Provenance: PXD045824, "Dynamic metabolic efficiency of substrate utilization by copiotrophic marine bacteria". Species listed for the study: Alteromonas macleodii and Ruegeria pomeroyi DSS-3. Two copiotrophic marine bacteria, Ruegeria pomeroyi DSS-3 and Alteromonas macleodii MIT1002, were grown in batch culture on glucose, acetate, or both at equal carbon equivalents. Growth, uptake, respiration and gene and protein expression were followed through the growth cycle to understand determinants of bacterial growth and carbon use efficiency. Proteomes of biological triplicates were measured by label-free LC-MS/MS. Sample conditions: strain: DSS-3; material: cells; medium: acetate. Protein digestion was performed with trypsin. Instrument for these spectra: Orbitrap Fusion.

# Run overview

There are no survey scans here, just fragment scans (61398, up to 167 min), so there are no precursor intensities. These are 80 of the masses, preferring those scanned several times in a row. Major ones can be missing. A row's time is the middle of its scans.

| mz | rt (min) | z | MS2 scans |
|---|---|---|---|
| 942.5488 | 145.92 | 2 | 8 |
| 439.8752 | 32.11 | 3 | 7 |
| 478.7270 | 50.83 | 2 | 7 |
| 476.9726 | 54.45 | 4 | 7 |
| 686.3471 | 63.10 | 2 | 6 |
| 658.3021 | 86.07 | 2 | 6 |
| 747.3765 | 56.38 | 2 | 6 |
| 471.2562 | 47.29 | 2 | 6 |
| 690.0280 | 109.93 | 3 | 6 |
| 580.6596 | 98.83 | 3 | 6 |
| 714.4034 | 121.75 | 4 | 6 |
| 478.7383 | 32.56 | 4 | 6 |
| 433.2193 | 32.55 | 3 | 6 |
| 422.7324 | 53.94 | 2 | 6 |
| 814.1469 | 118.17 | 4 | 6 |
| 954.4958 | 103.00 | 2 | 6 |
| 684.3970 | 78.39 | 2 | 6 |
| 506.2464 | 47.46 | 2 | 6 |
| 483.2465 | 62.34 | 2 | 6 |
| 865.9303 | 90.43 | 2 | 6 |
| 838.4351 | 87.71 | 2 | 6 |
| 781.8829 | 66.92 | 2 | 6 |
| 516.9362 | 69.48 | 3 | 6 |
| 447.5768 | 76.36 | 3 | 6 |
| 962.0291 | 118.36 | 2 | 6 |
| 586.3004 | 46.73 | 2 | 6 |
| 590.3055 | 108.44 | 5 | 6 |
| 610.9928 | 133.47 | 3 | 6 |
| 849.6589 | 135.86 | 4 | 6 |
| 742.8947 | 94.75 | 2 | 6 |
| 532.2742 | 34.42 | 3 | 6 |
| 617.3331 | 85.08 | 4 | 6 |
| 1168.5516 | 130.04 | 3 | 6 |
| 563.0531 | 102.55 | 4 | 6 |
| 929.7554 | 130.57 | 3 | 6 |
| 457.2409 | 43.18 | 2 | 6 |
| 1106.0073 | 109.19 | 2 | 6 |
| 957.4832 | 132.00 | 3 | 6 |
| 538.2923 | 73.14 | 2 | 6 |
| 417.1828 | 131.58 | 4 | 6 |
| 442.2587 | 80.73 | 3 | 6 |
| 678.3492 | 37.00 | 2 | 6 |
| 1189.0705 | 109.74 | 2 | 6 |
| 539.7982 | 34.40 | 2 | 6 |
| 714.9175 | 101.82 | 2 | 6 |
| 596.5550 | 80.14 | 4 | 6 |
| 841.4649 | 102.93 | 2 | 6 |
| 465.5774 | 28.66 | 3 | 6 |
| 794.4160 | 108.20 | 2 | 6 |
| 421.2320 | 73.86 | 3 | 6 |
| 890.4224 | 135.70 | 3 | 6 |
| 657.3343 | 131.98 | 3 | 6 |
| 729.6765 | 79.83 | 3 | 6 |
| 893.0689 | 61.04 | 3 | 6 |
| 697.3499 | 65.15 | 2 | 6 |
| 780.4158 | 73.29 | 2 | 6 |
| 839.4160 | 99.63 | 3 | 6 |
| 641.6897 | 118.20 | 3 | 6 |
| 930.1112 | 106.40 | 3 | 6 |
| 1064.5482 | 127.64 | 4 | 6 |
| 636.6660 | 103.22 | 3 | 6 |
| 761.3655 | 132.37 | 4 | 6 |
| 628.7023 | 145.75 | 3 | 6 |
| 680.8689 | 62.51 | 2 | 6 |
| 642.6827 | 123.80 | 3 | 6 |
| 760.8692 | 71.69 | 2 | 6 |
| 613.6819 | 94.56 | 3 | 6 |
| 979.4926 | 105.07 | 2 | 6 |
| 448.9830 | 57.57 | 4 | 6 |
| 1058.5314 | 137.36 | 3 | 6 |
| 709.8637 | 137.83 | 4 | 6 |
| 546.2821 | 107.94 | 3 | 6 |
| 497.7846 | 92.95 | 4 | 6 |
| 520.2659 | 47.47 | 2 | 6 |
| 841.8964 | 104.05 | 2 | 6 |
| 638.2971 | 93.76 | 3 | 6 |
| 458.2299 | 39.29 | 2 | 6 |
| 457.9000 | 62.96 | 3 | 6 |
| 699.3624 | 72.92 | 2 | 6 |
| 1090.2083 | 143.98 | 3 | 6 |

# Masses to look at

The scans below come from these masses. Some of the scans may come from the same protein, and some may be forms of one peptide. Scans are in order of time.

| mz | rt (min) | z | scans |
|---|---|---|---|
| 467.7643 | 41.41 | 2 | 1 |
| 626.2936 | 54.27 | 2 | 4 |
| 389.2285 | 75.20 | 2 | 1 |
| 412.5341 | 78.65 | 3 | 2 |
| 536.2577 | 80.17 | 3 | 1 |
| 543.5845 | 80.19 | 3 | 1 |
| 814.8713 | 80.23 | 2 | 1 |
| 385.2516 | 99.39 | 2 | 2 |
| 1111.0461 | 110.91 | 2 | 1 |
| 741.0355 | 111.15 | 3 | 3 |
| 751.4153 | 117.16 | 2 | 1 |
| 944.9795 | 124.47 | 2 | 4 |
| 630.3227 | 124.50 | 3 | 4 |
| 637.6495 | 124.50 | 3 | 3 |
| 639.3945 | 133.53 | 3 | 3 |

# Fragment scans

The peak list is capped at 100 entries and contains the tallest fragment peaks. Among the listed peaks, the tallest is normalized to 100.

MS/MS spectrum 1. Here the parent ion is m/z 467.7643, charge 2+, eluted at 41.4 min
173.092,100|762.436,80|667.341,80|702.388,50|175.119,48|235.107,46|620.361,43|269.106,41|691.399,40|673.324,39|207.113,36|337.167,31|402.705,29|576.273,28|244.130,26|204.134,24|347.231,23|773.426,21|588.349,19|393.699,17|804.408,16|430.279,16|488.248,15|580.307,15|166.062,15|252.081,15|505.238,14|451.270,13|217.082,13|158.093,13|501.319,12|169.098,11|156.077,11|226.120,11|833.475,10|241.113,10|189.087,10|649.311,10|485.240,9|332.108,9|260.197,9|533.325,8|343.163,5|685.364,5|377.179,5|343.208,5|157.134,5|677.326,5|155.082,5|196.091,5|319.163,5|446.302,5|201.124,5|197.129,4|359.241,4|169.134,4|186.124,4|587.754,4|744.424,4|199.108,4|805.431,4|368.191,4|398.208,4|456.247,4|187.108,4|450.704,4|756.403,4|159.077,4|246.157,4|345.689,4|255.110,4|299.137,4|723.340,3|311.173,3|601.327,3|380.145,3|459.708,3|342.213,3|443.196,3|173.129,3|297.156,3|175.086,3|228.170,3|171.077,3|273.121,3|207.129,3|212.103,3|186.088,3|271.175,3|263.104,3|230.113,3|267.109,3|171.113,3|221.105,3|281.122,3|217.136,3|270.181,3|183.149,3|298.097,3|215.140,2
Proposed peptides: {"TAAASSVSIK": 0.99}
From: Ornithine cyclodeaminase/mu-crystallin family protein (SPOA0147, Q5LL80)
Peak annotations: 155.082 -> b2-H2O, 173.092 -> b2, 212.103 -> internal AAS-H2O, 226.120 -> b3-H2O, 230.113 -> internal AAS, 244.130 -> b3, 260.197 -> y2, 297.156 -> b4-H2O, 347.231 -> y3, 446.302 -> y4, 533.325 -> y5, 620.361 -> y6, 691.399 -> y7, 744.424 -> y8-H2O, 762.436 -> y8, 833.475 -> y9
Likely also present: YANSAALAR (2+, m/z 468.75): 175.119 -> y1, 235.107 -> b2, 246.157 -> y2, 359.241 -> y3, 430.279 -> y4, 588.349 -> y6, 702.388 -> y7, 773.426 -> y8

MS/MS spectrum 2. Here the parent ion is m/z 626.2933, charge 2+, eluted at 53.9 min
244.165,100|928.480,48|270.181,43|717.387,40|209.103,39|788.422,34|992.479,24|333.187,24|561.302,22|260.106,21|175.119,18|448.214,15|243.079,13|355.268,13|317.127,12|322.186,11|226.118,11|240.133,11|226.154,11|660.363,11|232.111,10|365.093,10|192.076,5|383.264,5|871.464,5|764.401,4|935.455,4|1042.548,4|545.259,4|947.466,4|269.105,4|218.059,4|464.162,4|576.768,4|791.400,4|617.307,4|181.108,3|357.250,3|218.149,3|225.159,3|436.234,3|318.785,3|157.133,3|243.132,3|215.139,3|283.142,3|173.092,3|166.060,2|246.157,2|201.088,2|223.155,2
Proposed peptides: {"VC[+57.0215]GM[+15.9949]AGVLDSAR": 0.99}
From: Malate dehydrogenase (mdh, Q5LXE1)
Peak annotations: 175.119 -> y1, 232.111 -> a2, 246.157 -> y2, 260.106 -> b2, 270.181 -> internal GVL, 317.127 -> b3, 333.187 -> y3, 365.093 -> internal C[+57.0215]GM[+15.9949], 448.214 -> y4, 464.162 -> b4, 561.302 -> y5, 660.363 -> y6, 717.387 -> y7, 788.422 -> y8, 871.464 -> y9-CH4SO, 928.480 -> y10-CH4SO, 935.455 -> y9, 992.479 -> y10

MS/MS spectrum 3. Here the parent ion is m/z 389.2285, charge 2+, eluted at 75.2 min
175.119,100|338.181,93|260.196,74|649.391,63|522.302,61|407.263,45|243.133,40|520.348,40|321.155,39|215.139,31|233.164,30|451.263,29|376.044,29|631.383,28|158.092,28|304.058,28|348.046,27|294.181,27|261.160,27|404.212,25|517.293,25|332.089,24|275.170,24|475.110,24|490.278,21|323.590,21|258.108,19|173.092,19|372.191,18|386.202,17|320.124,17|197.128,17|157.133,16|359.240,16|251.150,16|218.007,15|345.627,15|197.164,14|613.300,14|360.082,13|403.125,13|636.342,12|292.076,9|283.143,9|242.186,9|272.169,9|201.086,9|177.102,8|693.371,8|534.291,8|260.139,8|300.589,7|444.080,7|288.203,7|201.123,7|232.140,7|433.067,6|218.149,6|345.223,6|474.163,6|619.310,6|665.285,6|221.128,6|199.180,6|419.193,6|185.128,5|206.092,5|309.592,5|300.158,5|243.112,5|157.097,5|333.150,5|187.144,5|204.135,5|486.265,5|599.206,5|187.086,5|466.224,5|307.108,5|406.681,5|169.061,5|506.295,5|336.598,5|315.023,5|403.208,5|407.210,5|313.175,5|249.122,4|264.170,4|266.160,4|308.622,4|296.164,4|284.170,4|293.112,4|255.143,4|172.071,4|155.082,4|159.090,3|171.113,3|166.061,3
Proposed peptides: {"GAELFLK": 0.45}
From: AAA+ family ATPase (HW564_09965, A0A850LI57), if the peptide is right
Peak annotations: 242.186 -> y2-H2O, 258.108 -> b3, 260.196 -> y2, 407.263 -> y3, 520.348 -> y4, 631.383 -> y5-H2O, 649.391 -> y5
Likely also present: KYELLLEGAK (3+, m/z 388.56): 218.149 -> y2, 275.170 -> y3, 404.212 -> y4, 517.293 -> y5, 534.291 -> b4

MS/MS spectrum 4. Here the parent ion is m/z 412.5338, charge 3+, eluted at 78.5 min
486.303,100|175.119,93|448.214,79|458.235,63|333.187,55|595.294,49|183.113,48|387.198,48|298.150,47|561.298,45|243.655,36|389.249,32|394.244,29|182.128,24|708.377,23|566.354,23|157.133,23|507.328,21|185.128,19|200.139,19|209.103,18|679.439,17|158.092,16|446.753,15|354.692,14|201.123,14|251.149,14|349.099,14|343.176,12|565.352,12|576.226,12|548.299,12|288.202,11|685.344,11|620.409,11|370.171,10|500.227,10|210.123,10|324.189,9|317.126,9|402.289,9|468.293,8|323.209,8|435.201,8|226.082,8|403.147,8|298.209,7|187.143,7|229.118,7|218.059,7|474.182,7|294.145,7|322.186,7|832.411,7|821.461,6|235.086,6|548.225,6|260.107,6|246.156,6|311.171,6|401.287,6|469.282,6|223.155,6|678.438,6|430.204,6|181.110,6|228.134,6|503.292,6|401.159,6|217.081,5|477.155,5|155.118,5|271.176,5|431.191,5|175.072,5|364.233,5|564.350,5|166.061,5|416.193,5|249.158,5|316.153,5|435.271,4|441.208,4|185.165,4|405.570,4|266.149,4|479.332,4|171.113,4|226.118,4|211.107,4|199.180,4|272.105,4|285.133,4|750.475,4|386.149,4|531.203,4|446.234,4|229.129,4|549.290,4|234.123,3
Against scan 2, this peptide measures about 15.99 Da lighter. Shared peaks include that scan's b2, b3, y1, y2, y3, y4 and y5.
Proposed peptides: {"VC[+57.0215]GMAGVLDSAR": 0.99}
From: Malate dehydrogenase (mdh, Q5LXE1)
Peak annotations: 158.092 -> y1-NH3, 175.119 -> y1, 228.134 -> internal AGV, 229.129 -> y2-NH3, 246.156 -> y2, 260.107 -> b2, 317.126 -> b3, 333.187 -> y3, 349.099 -> internal C[+57.0215]GM, 430.204 -> y4-H2O, 431.191 -> y4-NH3, 448.214 -> y4, 561.298 -> y5, 576.226 -> b6

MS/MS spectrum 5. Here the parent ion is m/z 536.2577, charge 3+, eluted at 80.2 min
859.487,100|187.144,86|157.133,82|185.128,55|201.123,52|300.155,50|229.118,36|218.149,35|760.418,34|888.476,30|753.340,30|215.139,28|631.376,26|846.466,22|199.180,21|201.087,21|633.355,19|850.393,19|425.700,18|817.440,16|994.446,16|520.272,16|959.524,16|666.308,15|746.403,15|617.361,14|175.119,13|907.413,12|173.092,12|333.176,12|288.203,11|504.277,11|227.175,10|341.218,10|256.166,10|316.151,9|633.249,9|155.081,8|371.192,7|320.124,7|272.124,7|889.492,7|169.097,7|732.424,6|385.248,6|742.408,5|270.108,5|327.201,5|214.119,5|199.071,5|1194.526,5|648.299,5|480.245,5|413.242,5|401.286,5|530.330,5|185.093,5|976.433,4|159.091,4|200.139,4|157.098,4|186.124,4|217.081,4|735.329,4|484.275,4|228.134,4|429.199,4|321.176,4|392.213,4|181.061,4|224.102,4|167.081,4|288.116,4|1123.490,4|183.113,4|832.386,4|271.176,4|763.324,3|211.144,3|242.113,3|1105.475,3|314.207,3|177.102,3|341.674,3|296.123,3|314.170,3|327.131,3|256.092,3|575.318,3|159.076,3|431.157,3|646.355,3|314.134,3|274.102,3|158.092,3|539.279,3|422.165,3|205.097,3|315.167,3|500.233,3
Proposed peptides: {"ALDIAESGPSEGFDAK": 0.99}
From: Malate dehydrogenase (mdh, Q5LXE1)
Peak annotations: 157.133 -> a2, 185.128 -> b2, 200.139 -> y2-H2O, 201.123 -> y2-NH3, 218.149 -> y2, 224.102 -> internal SGP-H2O, 242.113 -> internal SGP, 256.092 -> internal ESG-H2O, 270.108 -> internal AES-H2O, 274.102 -> internal ESG, 288.116 -> internal AES, 296.123 -> internal PSE-H2O, 300.155 -> b3, 314.134 -> internal PSE, 314.170 -> internal IAE, 315.167 -> y3-H2O, 316.151 -> y3-NH3, 320.124 -> internal GFD, 333.176 -> y3, 413.242 -> b4, 425.700 -> y8++, 429.199 -> internal DIAE, 480.245 -> y4, 484.275 -> b5, 633.249 -> internal PSEGFD, 648.299 -> y6-H2O, 666.308 -> y6, 735.329 -> y7-H2O, 753.340 -> y7, 832.386 -> y8-H2O, 850.393 -> y8, 907.413 -> y9, 976.433 -> y10-H2O, 994.446 -> y10, 1105.475 -> y11-H2O, 1123.490 -> y11, 1194.526 -> y12
Likely also present: LAAAELSELR (2+, m/z 536.80): 175.119 -> y1, 256.166 -> b3, 288.203 -> y2, 327.201 -> b4, 504.277 -> y4, 617.361 -> y5, 746.403 -> y6, 817.440 -> y7, 888.476 -> y8

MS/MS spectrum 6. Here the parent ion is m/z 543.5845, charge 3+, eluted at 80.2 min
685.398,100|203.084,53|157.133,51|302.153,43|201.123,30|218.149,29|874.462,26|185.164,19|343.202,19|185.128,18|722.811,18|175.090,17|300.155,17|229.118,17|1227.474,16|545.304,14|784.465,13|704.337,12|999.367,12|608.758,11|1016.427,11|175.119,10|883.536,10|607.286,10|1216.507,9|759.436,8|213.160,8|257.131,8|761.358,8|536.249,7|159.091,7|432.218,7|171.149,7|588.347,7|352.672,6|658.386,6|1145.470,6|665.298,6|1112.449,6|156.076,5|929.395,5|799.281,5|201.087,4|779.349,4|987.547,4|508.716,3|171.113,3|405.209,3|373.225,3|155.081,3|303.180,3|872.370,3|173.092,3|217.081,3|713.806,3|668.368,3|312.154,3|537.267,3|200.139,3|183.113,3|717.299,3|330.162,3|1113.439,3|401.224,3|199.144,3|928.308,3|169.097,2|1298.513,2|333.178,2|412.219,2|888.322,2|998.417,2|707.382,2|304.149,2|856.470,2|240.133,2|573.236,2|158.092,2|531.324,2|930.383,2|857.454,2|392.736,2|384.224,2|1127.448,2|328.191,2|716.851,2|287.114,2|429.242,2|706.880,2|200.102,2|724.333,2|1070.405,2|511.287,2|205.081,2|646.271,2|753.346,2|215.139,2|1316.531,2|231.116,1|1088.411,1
Compared with scan 5, the neutral mass is about 21.98 Da heavier. Shared peaks include that scan's b2, b3, y2 and y3. Shifted by that mass: that scan's y8 to 872.370, y9 to 929.395, y10 to 1016.427, y11 to 1145.470, y12 to 1216.507.
Proposed peptides: {"ALDIAESGPSEGFDAK + a sodium ion in place of a proton (+21.982 Da) (site open)": 0.90}
From: Malate dehydrogenase (mdh, Q5LXE1)
Peak annotations: 157.133 -> a2, 185.128 -> b2, 200.139 -> y2-H2O, 201.123 -> y2-NH3, 218.149 -> y2, 300.155 -> b3, 333.178 -> y3, 508.716 -> y10++, 537.267 -> y5, 573.236 -> y11++, 608.758 -> y12++, 665.298 -> y13++, 713.806 -> y14-H2O++, 722.811 -> y14++, 779.349 -> y15++, 872.370 -> y8, 929.395 -> y9, 998.417 -> y10-H2O, 1016.427 -> y10, 1127.448 -> y11-H2O, 1145.470 -> y11, 1216.507 -> y12

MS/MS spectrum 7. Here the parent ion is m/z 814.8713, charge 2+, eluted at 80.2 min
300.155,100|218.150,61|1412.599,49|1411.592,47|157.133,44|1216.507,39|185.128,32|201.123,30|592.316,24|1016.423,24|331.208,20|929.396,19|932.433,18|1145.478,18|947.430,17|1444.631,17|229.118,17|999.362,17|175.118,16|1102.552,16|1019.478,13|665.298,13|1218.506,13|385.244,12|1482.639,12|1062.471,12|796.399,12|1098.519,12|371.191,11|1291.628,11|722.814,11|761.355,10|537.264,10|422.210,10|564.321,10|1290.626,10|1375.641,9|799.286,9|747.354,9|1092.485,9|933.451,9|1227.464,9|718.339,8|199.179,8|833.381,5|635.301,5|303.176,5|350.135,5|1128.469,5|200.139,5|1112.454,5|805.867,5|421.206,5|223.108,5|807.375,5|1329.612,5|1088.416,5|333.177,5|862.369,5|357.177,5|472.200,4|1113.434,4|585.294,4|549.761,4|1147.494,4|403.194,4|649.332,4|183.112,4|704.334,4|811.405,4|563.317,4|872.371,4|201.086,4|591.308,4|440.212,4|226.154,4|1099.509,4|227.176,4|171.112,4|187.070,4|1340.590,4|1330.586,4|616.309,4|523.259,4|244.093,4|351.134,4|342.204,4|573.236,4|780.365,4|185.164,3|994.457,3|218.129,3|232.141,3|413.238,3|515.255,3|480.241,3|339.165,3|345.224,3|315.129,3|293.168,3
The same neutral mass as scan 6, in a different charge state and at about the same time. Shared peaks include scan 6's y8, y9, y10, y11, y11++, y12, y13++ and y14++.
Proposed peptides: {"ALDIAESGPSEGFDAK with a sodium ion in place of a proton (+21.982 Da) (unlocalised)": 0.90}
From: Malate dehydrogenase (mdh, Q5LXE1)
Peak annotations: 157.133 -> a2, 185.128 -> b2, 187.070 -> internal DA, 200.139 -> y2-H2O, 201.086 -> internal AE, 201.123 -> y2-NH3, 218.150 -> y2, 229.118 -> internal LD, 300.155 -> b3, 333.177 -> y3, 342.204 -> internal LDI, 385.244 -> a4, 413.238 -> b4, 480.241 -> y4, 537.264 -> y5, 573.236 -> y11++, 665.298 -> y13++, 722.814 -> y14++, 805.867 -> precursor-H2O++, 872.371 -> y8, 929.396 -> y9, 1016.423 -> y10, 1092.485 -> b11, 1145.478 -> y11, 1216.507 -> y12, 1329.612 -> y13, 1411.592 -> b14, 1412.599 -> b14 iso1, 1444.631 -> y14, 1482.639 -> b15

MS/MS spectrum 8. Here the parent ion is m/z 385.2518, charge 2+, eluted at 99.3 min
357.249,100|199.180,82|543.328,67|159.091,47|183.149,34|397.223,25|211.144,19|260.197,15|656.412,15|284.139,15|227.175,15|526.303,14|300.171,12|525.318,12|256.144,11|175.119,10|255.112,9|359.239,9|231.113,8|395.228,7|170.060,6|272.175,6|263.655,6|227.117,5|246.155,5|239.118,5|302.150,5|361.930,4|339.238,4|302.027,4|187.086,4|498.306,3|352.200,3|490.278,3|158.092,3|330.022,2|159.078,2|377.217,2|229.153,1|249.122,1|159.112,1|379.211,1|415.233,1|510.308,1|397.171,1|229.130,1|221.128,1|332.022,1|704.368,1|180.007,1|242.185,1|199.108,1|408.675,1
Proposed peptides: {"LLTGLPR": 0.25, "ILTGLPR": 0.25}
From: ABC transporter ATP-binding protein (KBY27_21070, A0A9Q3WPJ0), if the peptide is right
Peak annotations for the first candidate: 158.092 -> y1-NH3, 175.119 -> y1, 199.180 -> a2, 227.175 -> b2, 263.655 -> y5-NH3++, 272.175 -> y2, 525.318 -> y5-H2O, 526.303 -> y5-NH3, 543.328 -> y5, 656.412 -> y6

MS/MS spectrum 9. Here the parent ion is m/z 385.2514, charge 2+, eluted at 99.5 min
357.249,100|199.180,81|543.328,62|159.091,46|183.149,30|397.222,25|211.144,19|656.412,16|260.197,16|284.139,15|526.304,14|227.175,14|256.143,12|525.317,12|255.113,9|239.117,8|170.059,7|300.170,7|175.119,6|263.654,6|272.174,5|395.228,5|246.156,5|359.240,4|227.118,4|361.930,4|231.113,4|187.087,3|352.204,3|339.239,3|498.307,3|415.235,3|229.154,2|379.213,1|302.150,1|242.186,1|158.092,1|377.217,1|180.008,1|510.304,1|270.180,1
Proposed peptides: {"LLTGLPR": 0.30, "ILTGLPR": 0.30}
From: ABC transporter ATP-binding protein (KBY27_21070, A0A9Q3WPJ0), if the peptide is right
Peak annotations for the first candidate: 158.092 -> y1-NH3, 175.119 -> y1, 199.180 -> a2, 227.175 -> b2, 263.654 -> y5-NH3++, 272.174 -> y2, 525.317 -> y5-H2O, 526.304 -> y5-NH3, 543.328 -> y5, 656.412 -> y6

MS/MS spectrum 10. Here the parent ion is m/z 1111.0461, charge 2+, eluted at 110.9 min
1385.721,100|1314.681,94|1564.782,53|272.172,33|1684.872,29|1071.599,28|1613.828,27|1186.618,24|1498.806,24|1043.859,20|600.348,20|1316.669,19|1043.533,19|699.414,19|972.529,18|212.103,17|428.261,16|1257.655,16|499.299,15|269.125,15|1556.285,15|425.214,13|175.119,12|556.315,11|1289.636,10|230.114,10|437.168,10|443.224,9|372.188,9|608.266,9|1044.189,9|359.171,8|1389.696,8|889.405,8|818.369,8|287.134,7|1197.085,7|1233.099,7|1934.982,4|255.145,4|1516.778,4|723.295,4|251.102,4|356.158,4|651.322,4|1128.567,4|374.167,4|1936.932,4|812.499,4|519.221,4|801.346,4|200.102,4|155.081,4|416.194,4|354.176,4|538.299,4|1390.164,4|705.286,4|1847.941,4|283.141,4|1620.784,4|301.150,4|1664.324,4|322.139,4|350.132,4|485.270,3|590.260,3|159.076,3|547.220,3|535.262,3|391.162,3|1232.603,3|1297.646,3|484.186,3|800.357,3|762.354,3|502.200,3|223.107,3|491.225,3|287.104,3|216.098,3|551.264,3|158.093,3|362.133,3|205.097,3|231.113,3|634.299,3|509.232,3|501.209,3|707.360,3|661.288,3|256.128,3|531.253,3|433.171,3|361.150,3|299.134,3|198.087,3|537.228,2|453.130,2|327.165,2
Proposed peptides: {"GTQSYADIAGADVC[+57.0215]IVTAGVPR": 0.99}
From: Malate dehydrogenase (mdh, Q5LXE1)
Peak annotations: 158.093 -> y1-NH3, 159.076 -> b2, 175.119 -> y1, 198.087 -> internal QS-H2O, 200.102 -> internal AGA, 212.103 -> internal TQ-H2O, 216.098 -> internal QS, 223.107 -> internal SY-CO, 230.114 -> internal TQ, 251.102 -> internal SY, 255.145 -> y2-NH3, 269.125 -> b3-H2O, 272.172 -> y2, 287.134 -> b3, 322.139 -> internal SYA, 350.132 -> internal YAD, 356.158 -> b4-H2O, 374.167 -> b4, 428.261 -> y4, 437.168 -> internal SYAD, 499.299 -> y5, 509.232 -> a5, 519.221 -> b5-H2O, 537.228 -> b5, 590.260 -> b6-H2O, 600.348 -> y6, 608.266 -> b6, 699.414 -> y7, 705.286 -> b7-H2O, 723.295 -> b7, 812.499 -> y8, 818.369 -> b8-H2O, 889.405 -> b9-H2O, 972.529 -> y9, 1071.599 -> y10, 1186.618 -> y11, 1257.655 -> y12, 1297.646 -> y13-NH3, 1314.681 -> y13, 1385.721 -> y14, 1498.806 -> y15, 1613.828 -> y16, 1684.872 -> y17, 1847.941 -> y18

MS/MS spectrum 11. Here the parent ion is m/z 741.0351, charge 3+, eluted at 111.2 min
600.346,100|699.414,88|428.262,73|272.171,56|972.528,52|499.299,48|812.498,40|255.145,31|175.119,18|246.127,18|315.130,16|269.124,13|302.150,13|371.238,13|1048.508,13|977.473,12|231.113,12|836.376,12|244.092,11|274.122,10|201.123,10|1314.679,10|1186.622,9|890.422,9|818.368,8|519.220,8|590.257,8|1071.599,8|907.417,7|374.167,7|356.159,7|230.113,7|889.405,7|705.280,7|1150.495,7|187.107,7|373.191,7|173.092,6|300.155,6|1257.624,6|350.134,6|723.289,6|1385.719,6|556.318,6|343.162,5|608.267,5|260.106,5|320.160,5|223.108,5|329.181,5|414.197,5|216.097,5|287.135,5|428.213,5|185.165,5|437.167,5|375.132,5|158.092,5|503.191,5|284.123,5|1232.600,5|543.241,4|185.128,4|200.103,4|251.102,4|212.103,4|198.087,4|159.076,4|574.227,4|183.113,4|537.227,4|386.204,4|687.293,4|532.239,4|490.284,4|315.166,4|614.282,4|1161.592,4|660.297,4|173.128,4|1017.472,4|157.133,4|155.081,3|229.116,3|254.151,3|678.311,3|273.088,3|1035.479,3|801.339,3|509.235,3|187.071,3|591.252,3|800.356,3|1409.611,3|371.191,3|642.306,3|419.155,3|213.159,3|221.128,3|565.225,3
The same neutral mass as scan 10, at another charge and at about the same time. Recurring here: that scan's y6, y7, y8, y9, y10, y11, y13 and y14.
Proposed peptides: {"GTQSYADIAGADVC[+57.0215]IVTAGVPR": 0.99}
From: Malate dehydrogenase (mdh, Q5LXE1)
Peak annotations: 155.081 -> internal TA-H2O, 157.133 -> internal IA-CO, 158.092 -> y1-NH3, 159.076 -> b2, 173.092 -> internal TA, 173.128 -> internal VT-CO, 175.119 -> y1, 183.113 -> internal VT-H2O, 185.128 -> internal IA, 185.165 -> internal IV-CO, 187.071 -> internal AD, 198.087 -> internal QS-H2O, 200.103 -> internal AGA, 201.123 -> internal VT, 212.103 -> internal TQ-H2O, 213.159 -> internal IV, 216.097 -> internal QS, 223.108 -> internal SY-CO, 229.116 -> internal DI, 230.113 -> internal TQ, 244.092 -> internal GAD, 246.127 -> internal C[+57.0215]I-CO, 251.102 -> internal SY, 254.151 -> internal GVP, 255.145 -> y2-NH3, 260.106 -> internal VC[+57.0215], 269.124 -> b3-H2O, 272.171 -> y2, 274.122 -> internal C[+57.0215]I, 287.135 -> b3, 300.155 -> internal ADI, 315.130 -> internal AGAD, 329.181 -> internal VTAG, 343.162 -> internal GADV, 350.134 -> internal YAD, 356.159 -> b4-H2O, 371.191 -> internal ADIA, 371.238 -> y3, 373.191 -> internal VC[+57.0215]I, 374.167 -> b4, 375.132 -> internal DVC[+57.0215], 428.262 -> y4, 437.167 -> internal SYAD, 499.299 -> y5, 509.235 -> a5, 519.220 -> b5-H2O, 537.227 -> b5, 590.257 -> b6-H2O, 600.346 -> y6, 608.267 -> b6, 699.414 -> y7, 705.280 -> b7-H2O, 723.289 -> b7, 812.498 -> y8, 818.368 -> b8-H2O, 836.376 -> b8, 889.405 -> b9-H2O, 907.417 -> b9, 972.528 -> y9, 1017.472 -> b11-H2O, 1035.479 -> b11, 1071.599 -> y10, 1150.495 -> b12, 1186.622 -> y11, 1314.679 -> y13, 1385.719 -> y14, 1409.611 -> b14

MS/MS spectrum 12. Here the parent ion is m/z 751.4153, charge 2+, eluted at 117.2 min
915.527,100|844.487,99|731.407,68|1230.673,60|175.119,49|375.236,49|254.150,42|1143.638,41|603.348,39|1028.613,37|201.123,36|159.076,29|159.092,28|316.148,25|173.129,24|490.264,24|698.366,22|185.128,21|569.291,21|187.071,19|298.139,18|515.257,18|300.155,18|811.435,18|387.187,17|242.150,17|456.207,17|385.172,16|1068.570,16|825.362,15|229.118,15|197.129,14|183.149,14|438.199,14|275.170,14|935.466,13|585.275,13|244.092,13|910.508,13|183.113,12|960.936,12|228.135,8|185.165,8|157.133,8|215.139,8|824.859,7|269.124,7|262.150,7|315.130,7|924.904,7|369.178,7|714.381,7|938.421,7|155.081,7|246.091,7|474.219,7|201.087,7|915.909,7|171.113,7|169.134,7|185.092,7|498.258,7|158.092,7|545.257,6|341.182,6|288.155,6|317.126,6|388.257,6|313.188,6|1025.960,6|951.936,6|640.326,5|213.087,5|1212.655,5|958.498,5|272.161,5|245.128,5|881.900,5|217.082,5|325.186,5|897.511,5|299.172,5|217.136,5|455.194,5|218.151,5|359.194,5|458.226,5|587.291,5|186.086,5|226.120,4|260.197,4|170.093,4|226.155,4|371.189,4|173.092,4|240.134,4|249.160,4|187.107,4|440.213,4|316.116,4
Proposed peptides: {"ASLSDLALQLDLSR": 0.99}
From: Transcriptional regulator, AsnC family (SPO2118, Q5LRK9)
Peak annotations: 157.133 -> internal LA-CO, 158.092 -> y1-NH3, 159.076 -> b2, 173.129 -> internal SL-CO, 175.119 -> y1, 183.113 -> internal SL-H2O, 185.128 -> internal LA, 201.123 -> internal SL, 229.118 -> internal DL, 242.150 -> internal LQ, 245.128 -> y2-NH3, 254.150 -> b3-H2O, 262.150 -> y2, 272.161 -> b3, 288.155 -> internal SLS, 298.139 -> internal LSD-H2O, 300.155 -> internal DLA, 313.188 -> internal ALQ, 316.148 -> internal LSD, 341.182 -> b4-H2O, 359.194 -> b4, 375.236 -> y3, 387.187 -> internal SDLA, 456.207 -> b5-H2O, 474.219 -> b5, 490.264 -> y4, 569.291 -> b6-H2O, 603.348 -> y5, 640.326 -> b7-H2O, 714.381 -> y6-NH3, 731.407 -> y6, 844.487 -> y7, 897.511 -> y8-H2O, 915.527 -> y8, 1028.613 -> y9, 1143.638 -> y10, 1212.655 -> y11-H2O, 1230.673 -> y11

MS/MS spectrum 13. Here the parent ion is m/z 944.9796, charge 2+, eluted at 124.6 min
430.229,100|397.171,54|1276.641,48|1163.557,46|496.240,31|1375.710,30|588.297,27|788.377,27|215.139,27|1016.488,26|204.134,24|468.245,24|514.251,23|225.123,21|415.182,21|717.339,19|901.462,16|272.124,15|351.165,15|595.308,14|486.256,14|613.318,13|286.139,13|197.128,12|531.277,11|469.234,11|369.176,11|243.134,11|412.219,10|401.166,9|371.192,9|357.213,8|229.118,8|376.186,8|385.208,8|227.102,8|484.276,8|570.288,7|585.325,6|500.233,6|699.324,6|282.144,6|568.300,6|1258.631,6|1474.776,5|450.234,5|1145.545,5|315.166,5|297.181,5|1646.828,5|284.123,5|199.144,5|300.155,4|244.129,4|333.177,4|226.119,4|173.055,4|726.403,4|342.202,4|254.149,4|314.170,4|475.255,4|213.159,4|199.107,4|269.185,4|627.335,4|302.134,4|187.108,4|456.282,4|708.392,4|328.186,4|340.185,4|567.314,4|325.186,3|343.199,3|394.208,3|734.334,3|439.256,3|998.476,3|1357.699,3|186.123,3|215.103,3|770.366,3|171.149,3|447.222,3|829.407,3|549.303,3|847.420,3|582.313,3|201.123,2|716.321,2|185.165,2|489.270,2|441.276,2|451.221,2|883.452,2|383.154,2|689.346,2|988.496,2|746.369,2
Proposed peptides: {"ELGDVVLFDIAEGTPEGK": 0.99}
From: Malate dehydrogenase (mdh, Q5LXE1)
Peak annotations: 171.149 -> internal VV-CO, 173.055 -> internal GD, 185.165 -> internal VL-CO, 186.123 -> y2-H2O, 187.108 -> y2-NH3, 199.107 -> internal TP, 199.144 -> internal VV, 201.123 -> internal DI-CO, 204.134 -> y2, 213.159 -> internal VL, 215.103 -> internal DV, 215.139 -> a2, 225.123 -> b2-H2O, 227.102 -> internal PE, 229.118 -> internal DI, 243.134 -> b2, 272.124 -> internal GDV, 282.144 -> b3-H2O, 284.123 -> internal PEG, 286.139 -> internal LGD, 300.155 -> b3, 314.170 -> internal DVV, 315.166 -> y3-H2O, 333.177 -> y3, 371.192 -> internal GDVV, 376.186 -> internal LFD, 385.208 -> internal LGDV, 397.171 -> b4-H2O, 412.219 -> y4-H2O, 415.182 -> b4, 430.229 -> y4, 447.222 -> internal FDIA, 475.255 -> internal VLFD, 486.256 -> a5, 489.270 -> internal LFDI, 496.240 -> b5-H2O, 500.233 -> y10-NH3++, 514.251 -> b5, 531.277 -> y5, 570.288 -> y6-H2O, 585.325 -> a6, 588.297 -> y6, 595.308 -> b6-H2O, 613.318 -> b6, 699.324 -> y7-H2O, 708.392 -> b7-H2O, 717.339 -> y7, 726.403 -> b7, 770.366 -> y8-H2O, 788.377 -> y8, 883.452 -> y9-H2O, 901.462 -> y9, 988.496 -> b9, 998.476 -> y10-H2O, 1016.488 -> y10, 1145.545 -> y11-H2O, 1163.557 -> y11, 1258.631 -> y12-H2O, 1276.641 -> y12, 1357.699 -> y13-H2O, 1375.710 -> y13, 1474.776 -> y14, 1646.828 -> y16

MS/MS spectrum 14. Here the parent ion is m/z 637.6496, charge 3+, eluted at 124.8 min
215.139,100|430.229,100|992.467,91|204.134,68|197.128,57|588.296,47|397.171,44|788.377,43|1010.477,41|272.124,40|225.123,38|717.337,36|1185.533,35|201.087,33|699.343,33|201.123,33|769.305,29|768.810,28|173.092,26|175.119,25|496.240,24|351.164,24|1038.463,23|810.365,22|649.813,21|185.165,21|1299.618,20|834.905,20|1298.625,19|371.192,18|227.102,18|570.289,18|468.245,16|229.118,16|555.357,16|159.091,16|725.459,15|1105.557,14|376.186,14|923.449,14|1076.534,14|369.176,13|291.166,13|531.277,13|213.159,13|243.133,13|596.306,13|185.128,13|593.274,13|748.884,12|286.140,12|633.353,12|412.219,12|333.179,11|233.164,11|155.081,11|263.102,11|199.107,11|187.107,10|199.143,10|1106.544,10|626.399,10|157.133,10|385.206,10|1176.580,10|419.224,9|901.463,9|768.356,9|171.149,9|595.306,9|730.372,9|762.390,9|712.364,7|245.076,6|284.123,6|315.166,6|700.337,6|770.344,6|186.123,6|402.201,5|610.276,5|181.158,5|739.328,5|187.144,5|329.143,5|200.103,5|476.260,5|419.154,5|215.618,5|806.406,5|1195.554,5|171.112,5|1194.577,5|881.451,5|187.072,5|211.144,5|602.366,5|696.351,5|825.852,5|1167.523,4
Against scan 13, this peptide measures about 21.98 Da heavier. The peaks in common include that scan's b2, y2, y3, y4, y5 and y6. Shifted by that mass: scan 13's y7 to 739.328, y8 to 810.365, y9 to 923.449, y10 to 1038.463, y11 to 1185.533.
Proposed peptides: {"ELGDVVLFDIAEGTPEGK and a sodium ion in place of a proton (+21.982 Da), position not fixed by the fragments": 0.90}
From: Malate dehydrogenase (mdh, Q5LXE1)
Peak annotations: 157.133 -> internal IA-CO, 171.112 -> internal LG, 171.149 -> internal VV-CO, 185.128 -> internal IA, 185.165 -> internal VL-CO, 186.123 -> y2-H2O, 187.072 -> internal EG, 187.107 -> y2-NH3, 199.107 -> internal TP, 199.143 -> internal VV, 201.123 -> internal DI-CO, 204.134 -> y2, 213.159 -> internal VL, 215.139 -> a2, 215.618 -> y4++, 225.123 -> b2-H2O, 227.102 -> internal PE, 229.118 -> internal DI, 243.133 -> b2, 263.102 -> internal FD, 272.124 -> internal GDV, 284.123 -> internal PEG, 286.140 -> y6-NH3++, 315.166 -> y3-H2O, 333.179 -> y3, 371.192 -> internal GDVV, 376.186 -> internal LFD, 385.206 -> internal LGDV, 397.171 -> b4-H2O, 412.219 -> y4-H2O, 430.229 -> y4, 496.240 -> b5-H2O, 531.277 -> y5, 570.289 -> y6-H2O, 588.296 -> y6, 593.274 -> y11++, 595.306 -> b6-H2O, 649.813 -> y12++, 699.343 -> y13++, 739.328 -> y7, 748.884 -> y14++, 806.406 -> y15++, 810.365 -> y8, 834.905 -> y16++, 923.449 -> y9, 1038.463 -> y10, 1167.523 -> y11-H2O, 1185.533 -> y11, 1298.625 -> y12, 1299.618 -> y12 iso1

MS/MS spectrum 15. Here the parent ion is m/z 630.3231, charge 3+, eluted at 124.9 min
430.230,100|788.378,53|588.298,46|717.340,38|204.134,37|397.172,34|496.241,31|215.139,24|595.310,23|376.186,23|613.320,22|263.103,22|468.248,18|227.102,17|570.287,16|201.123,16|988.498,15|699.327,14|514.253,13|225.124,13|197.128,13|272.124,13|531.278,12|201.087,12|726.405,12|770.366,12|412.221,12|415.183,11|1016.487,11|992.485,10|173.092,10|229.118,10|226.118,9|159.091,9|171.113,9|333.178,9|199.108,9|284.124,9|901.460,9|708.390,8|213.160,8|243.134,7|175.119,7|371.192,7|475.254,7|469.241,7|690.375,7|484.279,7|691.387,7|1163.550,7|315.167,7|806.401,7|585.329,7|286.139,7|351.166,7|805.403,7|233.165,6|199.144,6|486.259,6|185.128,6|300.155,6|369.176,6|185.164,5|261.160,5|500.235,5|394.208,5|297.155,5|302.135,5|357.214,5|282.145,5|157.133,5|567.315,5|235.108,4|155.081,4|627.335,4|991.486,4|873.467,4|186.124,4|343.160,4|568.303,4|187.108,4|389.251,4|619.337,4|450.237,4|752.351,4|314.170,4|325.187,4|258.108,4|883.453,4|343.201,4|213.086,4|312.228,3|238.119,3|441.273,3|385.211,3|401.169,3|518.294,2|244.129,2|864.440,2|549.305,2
Same neutral mass as scan 13, at another charge and at about the same time. The peaks in common include that scan's y4, y5, y6, y7, y8, y9, y10 and y11.
Proposed peptides: {"ELGDVVLFDIAEGTPEGK": 0.99}
From: Malate dehydrogenase (mdh, Q5LXE1)
Peak annotations: 157.133 -> internal IA-CO, 171.113 -> internal LG, 173.092 -> internal AE-CO, 185.128 -> internal IA, 185.164 -> internal VL-CO, 186.124 -> y2-H2O, 187.108 -> y2-NH3, 199.108 -> internal TP, 199.144 -> internal VV, 201.087 -> internal AE, 201.123 -> internal DI-CO, 204.134 -> y2, 213.160 -> internal VL, 215.139 -> a2, 225.124 -> b2-H2O, 227.102 -> internal PE, 229.118 -> internal DI, 233.165 -> internal LF-CO, 235.108 -> internal FD-CO, 243.134 -> b2, 258.108 -> internal AEG, 261.160 -> internal LF, 263.103 -> internal FD, 272.124 -> internal GDV, 282.145 -> b3-H2O, 284.124 -> internal PEG, 286.139 -> y6-NH3++, 300.155 -> b3, 312.228 -> internal VVL, 314.170 -> internal DVV, 315.167 -> y3-H2O, 333.178 -> y3, 371.192 -> internal GDVV, 376.186 -> internal LFD, 385.211 -> internal LGDV, 397.172 -> b4-H2O, 412.221 -> y4-H2O, 415.183 -> b4, 430.230 -> y4, 475.254 -> internal VLFD, 486.259 -> a5, 496.241 -> b5-H2O, 500.235 -> y10-NH3++, 514.253 -> b5, 531.278 -> y5, 570.287 -> y6-H2O, 588.298 -> y6, 595.310 -> b6-H2O, 613.320 -> b6, 699.327 -> y7-H2O, 708.390 -> b7-H2O, 717.340 -> y7, 726.405 -> b7, 770.366 -> y8-H2O, 788.378 -> y8, 873.467 -> b8, 883.453 -> y9-H2O, 901.460 -> y9, 988.498 -> b9, 1016.487 -> y10, 1163.550 -> y11

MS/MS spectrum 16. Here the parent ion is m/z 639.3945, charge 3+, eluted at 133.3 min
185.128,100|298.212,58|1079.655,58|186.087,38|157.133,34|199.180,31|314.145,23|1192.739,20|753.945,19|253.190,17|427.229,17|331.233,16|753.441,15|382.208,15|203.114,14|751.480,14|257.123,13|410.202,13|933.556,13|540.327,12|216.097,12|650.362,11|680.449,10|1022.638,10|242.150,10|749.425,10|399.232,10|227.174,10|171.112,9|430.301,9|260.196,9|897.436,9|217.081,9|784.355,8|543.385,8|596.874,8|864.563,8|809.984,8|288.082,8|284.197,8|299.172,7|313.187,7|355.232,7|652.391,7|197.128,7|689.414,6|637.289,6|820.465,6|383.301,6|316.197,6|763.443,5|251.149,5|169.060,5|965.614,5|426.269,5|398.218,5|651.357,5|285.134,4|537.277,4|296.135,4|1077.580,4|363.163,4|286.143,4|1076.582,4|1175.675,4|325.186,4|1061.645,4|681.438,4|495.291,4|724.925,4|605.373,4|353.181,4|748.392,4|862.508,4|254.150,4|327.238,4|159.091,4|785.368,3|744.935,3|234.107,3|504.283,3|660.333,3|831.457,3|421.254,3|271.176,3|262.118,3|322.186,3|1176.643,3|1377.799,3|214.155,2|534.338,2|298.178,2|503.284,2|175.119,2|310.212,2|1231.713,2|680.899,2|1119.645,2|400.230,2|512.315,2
Proposed peptides: {"IALIGAGQIGGTLAHLVALK": 0.99}
From: Malate dehydrogenase (mdh, Q5LXE1)
Peak annotations: 157.133 -> a2, 171.112 -> internal IG, 185.128 -> b2, 186.087 -> internal GQ, 199.180 -> internal LI-CO, 214.155 -> internal QI-CO, 216.097 -> internal GGT, 227.174 -> internal LI, 242.150 -> internal QI, 251.149 -> internal HL, 257.123 -> internal AGQ, 260.196 -> y2, 284.197 -> internal LIG, 298.212 -> b3, 299.172 -> internal GQI, 314.145 -> internal GAGQ, 322.186 -> internal LAH, 331.233 -> y3, 355.232 -> internal ALIG, 421.254 -> internal AHLV, 430.301 -> y4, 540.327 -> y11++, 543.385 -> y5, 596.874 -> y12++, 652.391 -> y13-NH3++, 680.449 -> y6, 680.899 -> y14-NH3++, 689.414 -> y14++, 724.925 -> y15++, 744.935 -> y16-NH3++, 751.480 -> y7, 753.441 -> y16++, 753.945 -> y16++ iso1, 809.984 -> y17++, 864.563 -> y8, 933.556 -> b11-H2O, 965.614 -> y9, 1022.638 -> y10, 1061.645 -> y11-H2O, 1079.655 -> y11, 1192.739 -> y12

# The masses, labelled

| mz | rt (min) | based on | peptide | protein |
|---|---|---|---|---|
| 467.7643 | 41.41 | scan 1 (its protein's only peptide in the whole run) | TAAASSVSIK | Ornithine cyclodeaminase/mu-crystallin family protein (Q5LL80) (rests on one peptide) |
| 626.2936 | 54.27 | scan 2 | VC[+57.0215]GM[+15.9949]AGVLDSAR | mdh |
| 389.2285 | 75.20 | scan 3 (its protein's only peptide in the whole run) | GAELFLK (only a guess) | AAA+ family ATPase (A0A850LI57), if the peptide is right (rests on one peptide) |
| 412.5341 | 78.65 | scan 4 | VC[+57.0215]GMAGVLDSAR | mdh |
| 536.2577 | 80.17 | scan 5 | ALDIAESGPSEGFDAK | mdh |
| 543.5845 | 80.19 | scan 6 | ALDIAESGPSEGFDAK + a sodium ion in place of a proton (+21.982 Da) (site open) | mdh |
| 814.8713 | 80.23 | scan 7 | ALDIAESGPSEGFDAK, carrying a sodium ion in place of a proton (+21.982 Da) at an undetermined site | mdh |
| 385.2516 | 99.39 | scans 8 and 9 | LLTGLPR (only a guess) | ABC transporter ATP-binding protein (A0A9Q3WPJ0), if the peptide is right |
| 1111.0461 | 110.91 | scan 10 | GTQSYADIAGADVC[+57.0215]IVTAGVPR | mdh |
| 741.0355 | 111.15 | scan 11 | GTQSYADIAGADVC[+57.0215]IVTAGVPR | mdh |
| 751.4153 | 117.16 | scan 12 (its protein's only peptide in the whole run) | ASLSDLALQLDLSR | Transcriptional regulator, AsnC family (Q5LRK9) (rests on one peptide) |
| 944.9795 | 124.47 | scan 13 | ELGDVVLFDIAEGTPEGK | mdh |
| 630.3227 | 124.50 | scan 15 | ELGDVVLFDIAEGTPEGK | mdh |
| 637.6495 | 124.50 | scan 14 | ELGDVVLFDIAEGTPEGK + a sodium ion in place of a proton (+21.982 Da) (site open) | mdh |
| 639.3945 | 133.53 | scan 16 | IALIGAGQIGGTLAHLVALK | mdh |

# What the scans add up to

- Scans 2, 4, 5, 6, 7, 10, 11, 13, 14, 15 and 16: 5 peptides of Malate dehydrogenase (mdh, Q5LXE1). These scans cover residues 6-59, 62-83 and 141-152 of its 320 residues.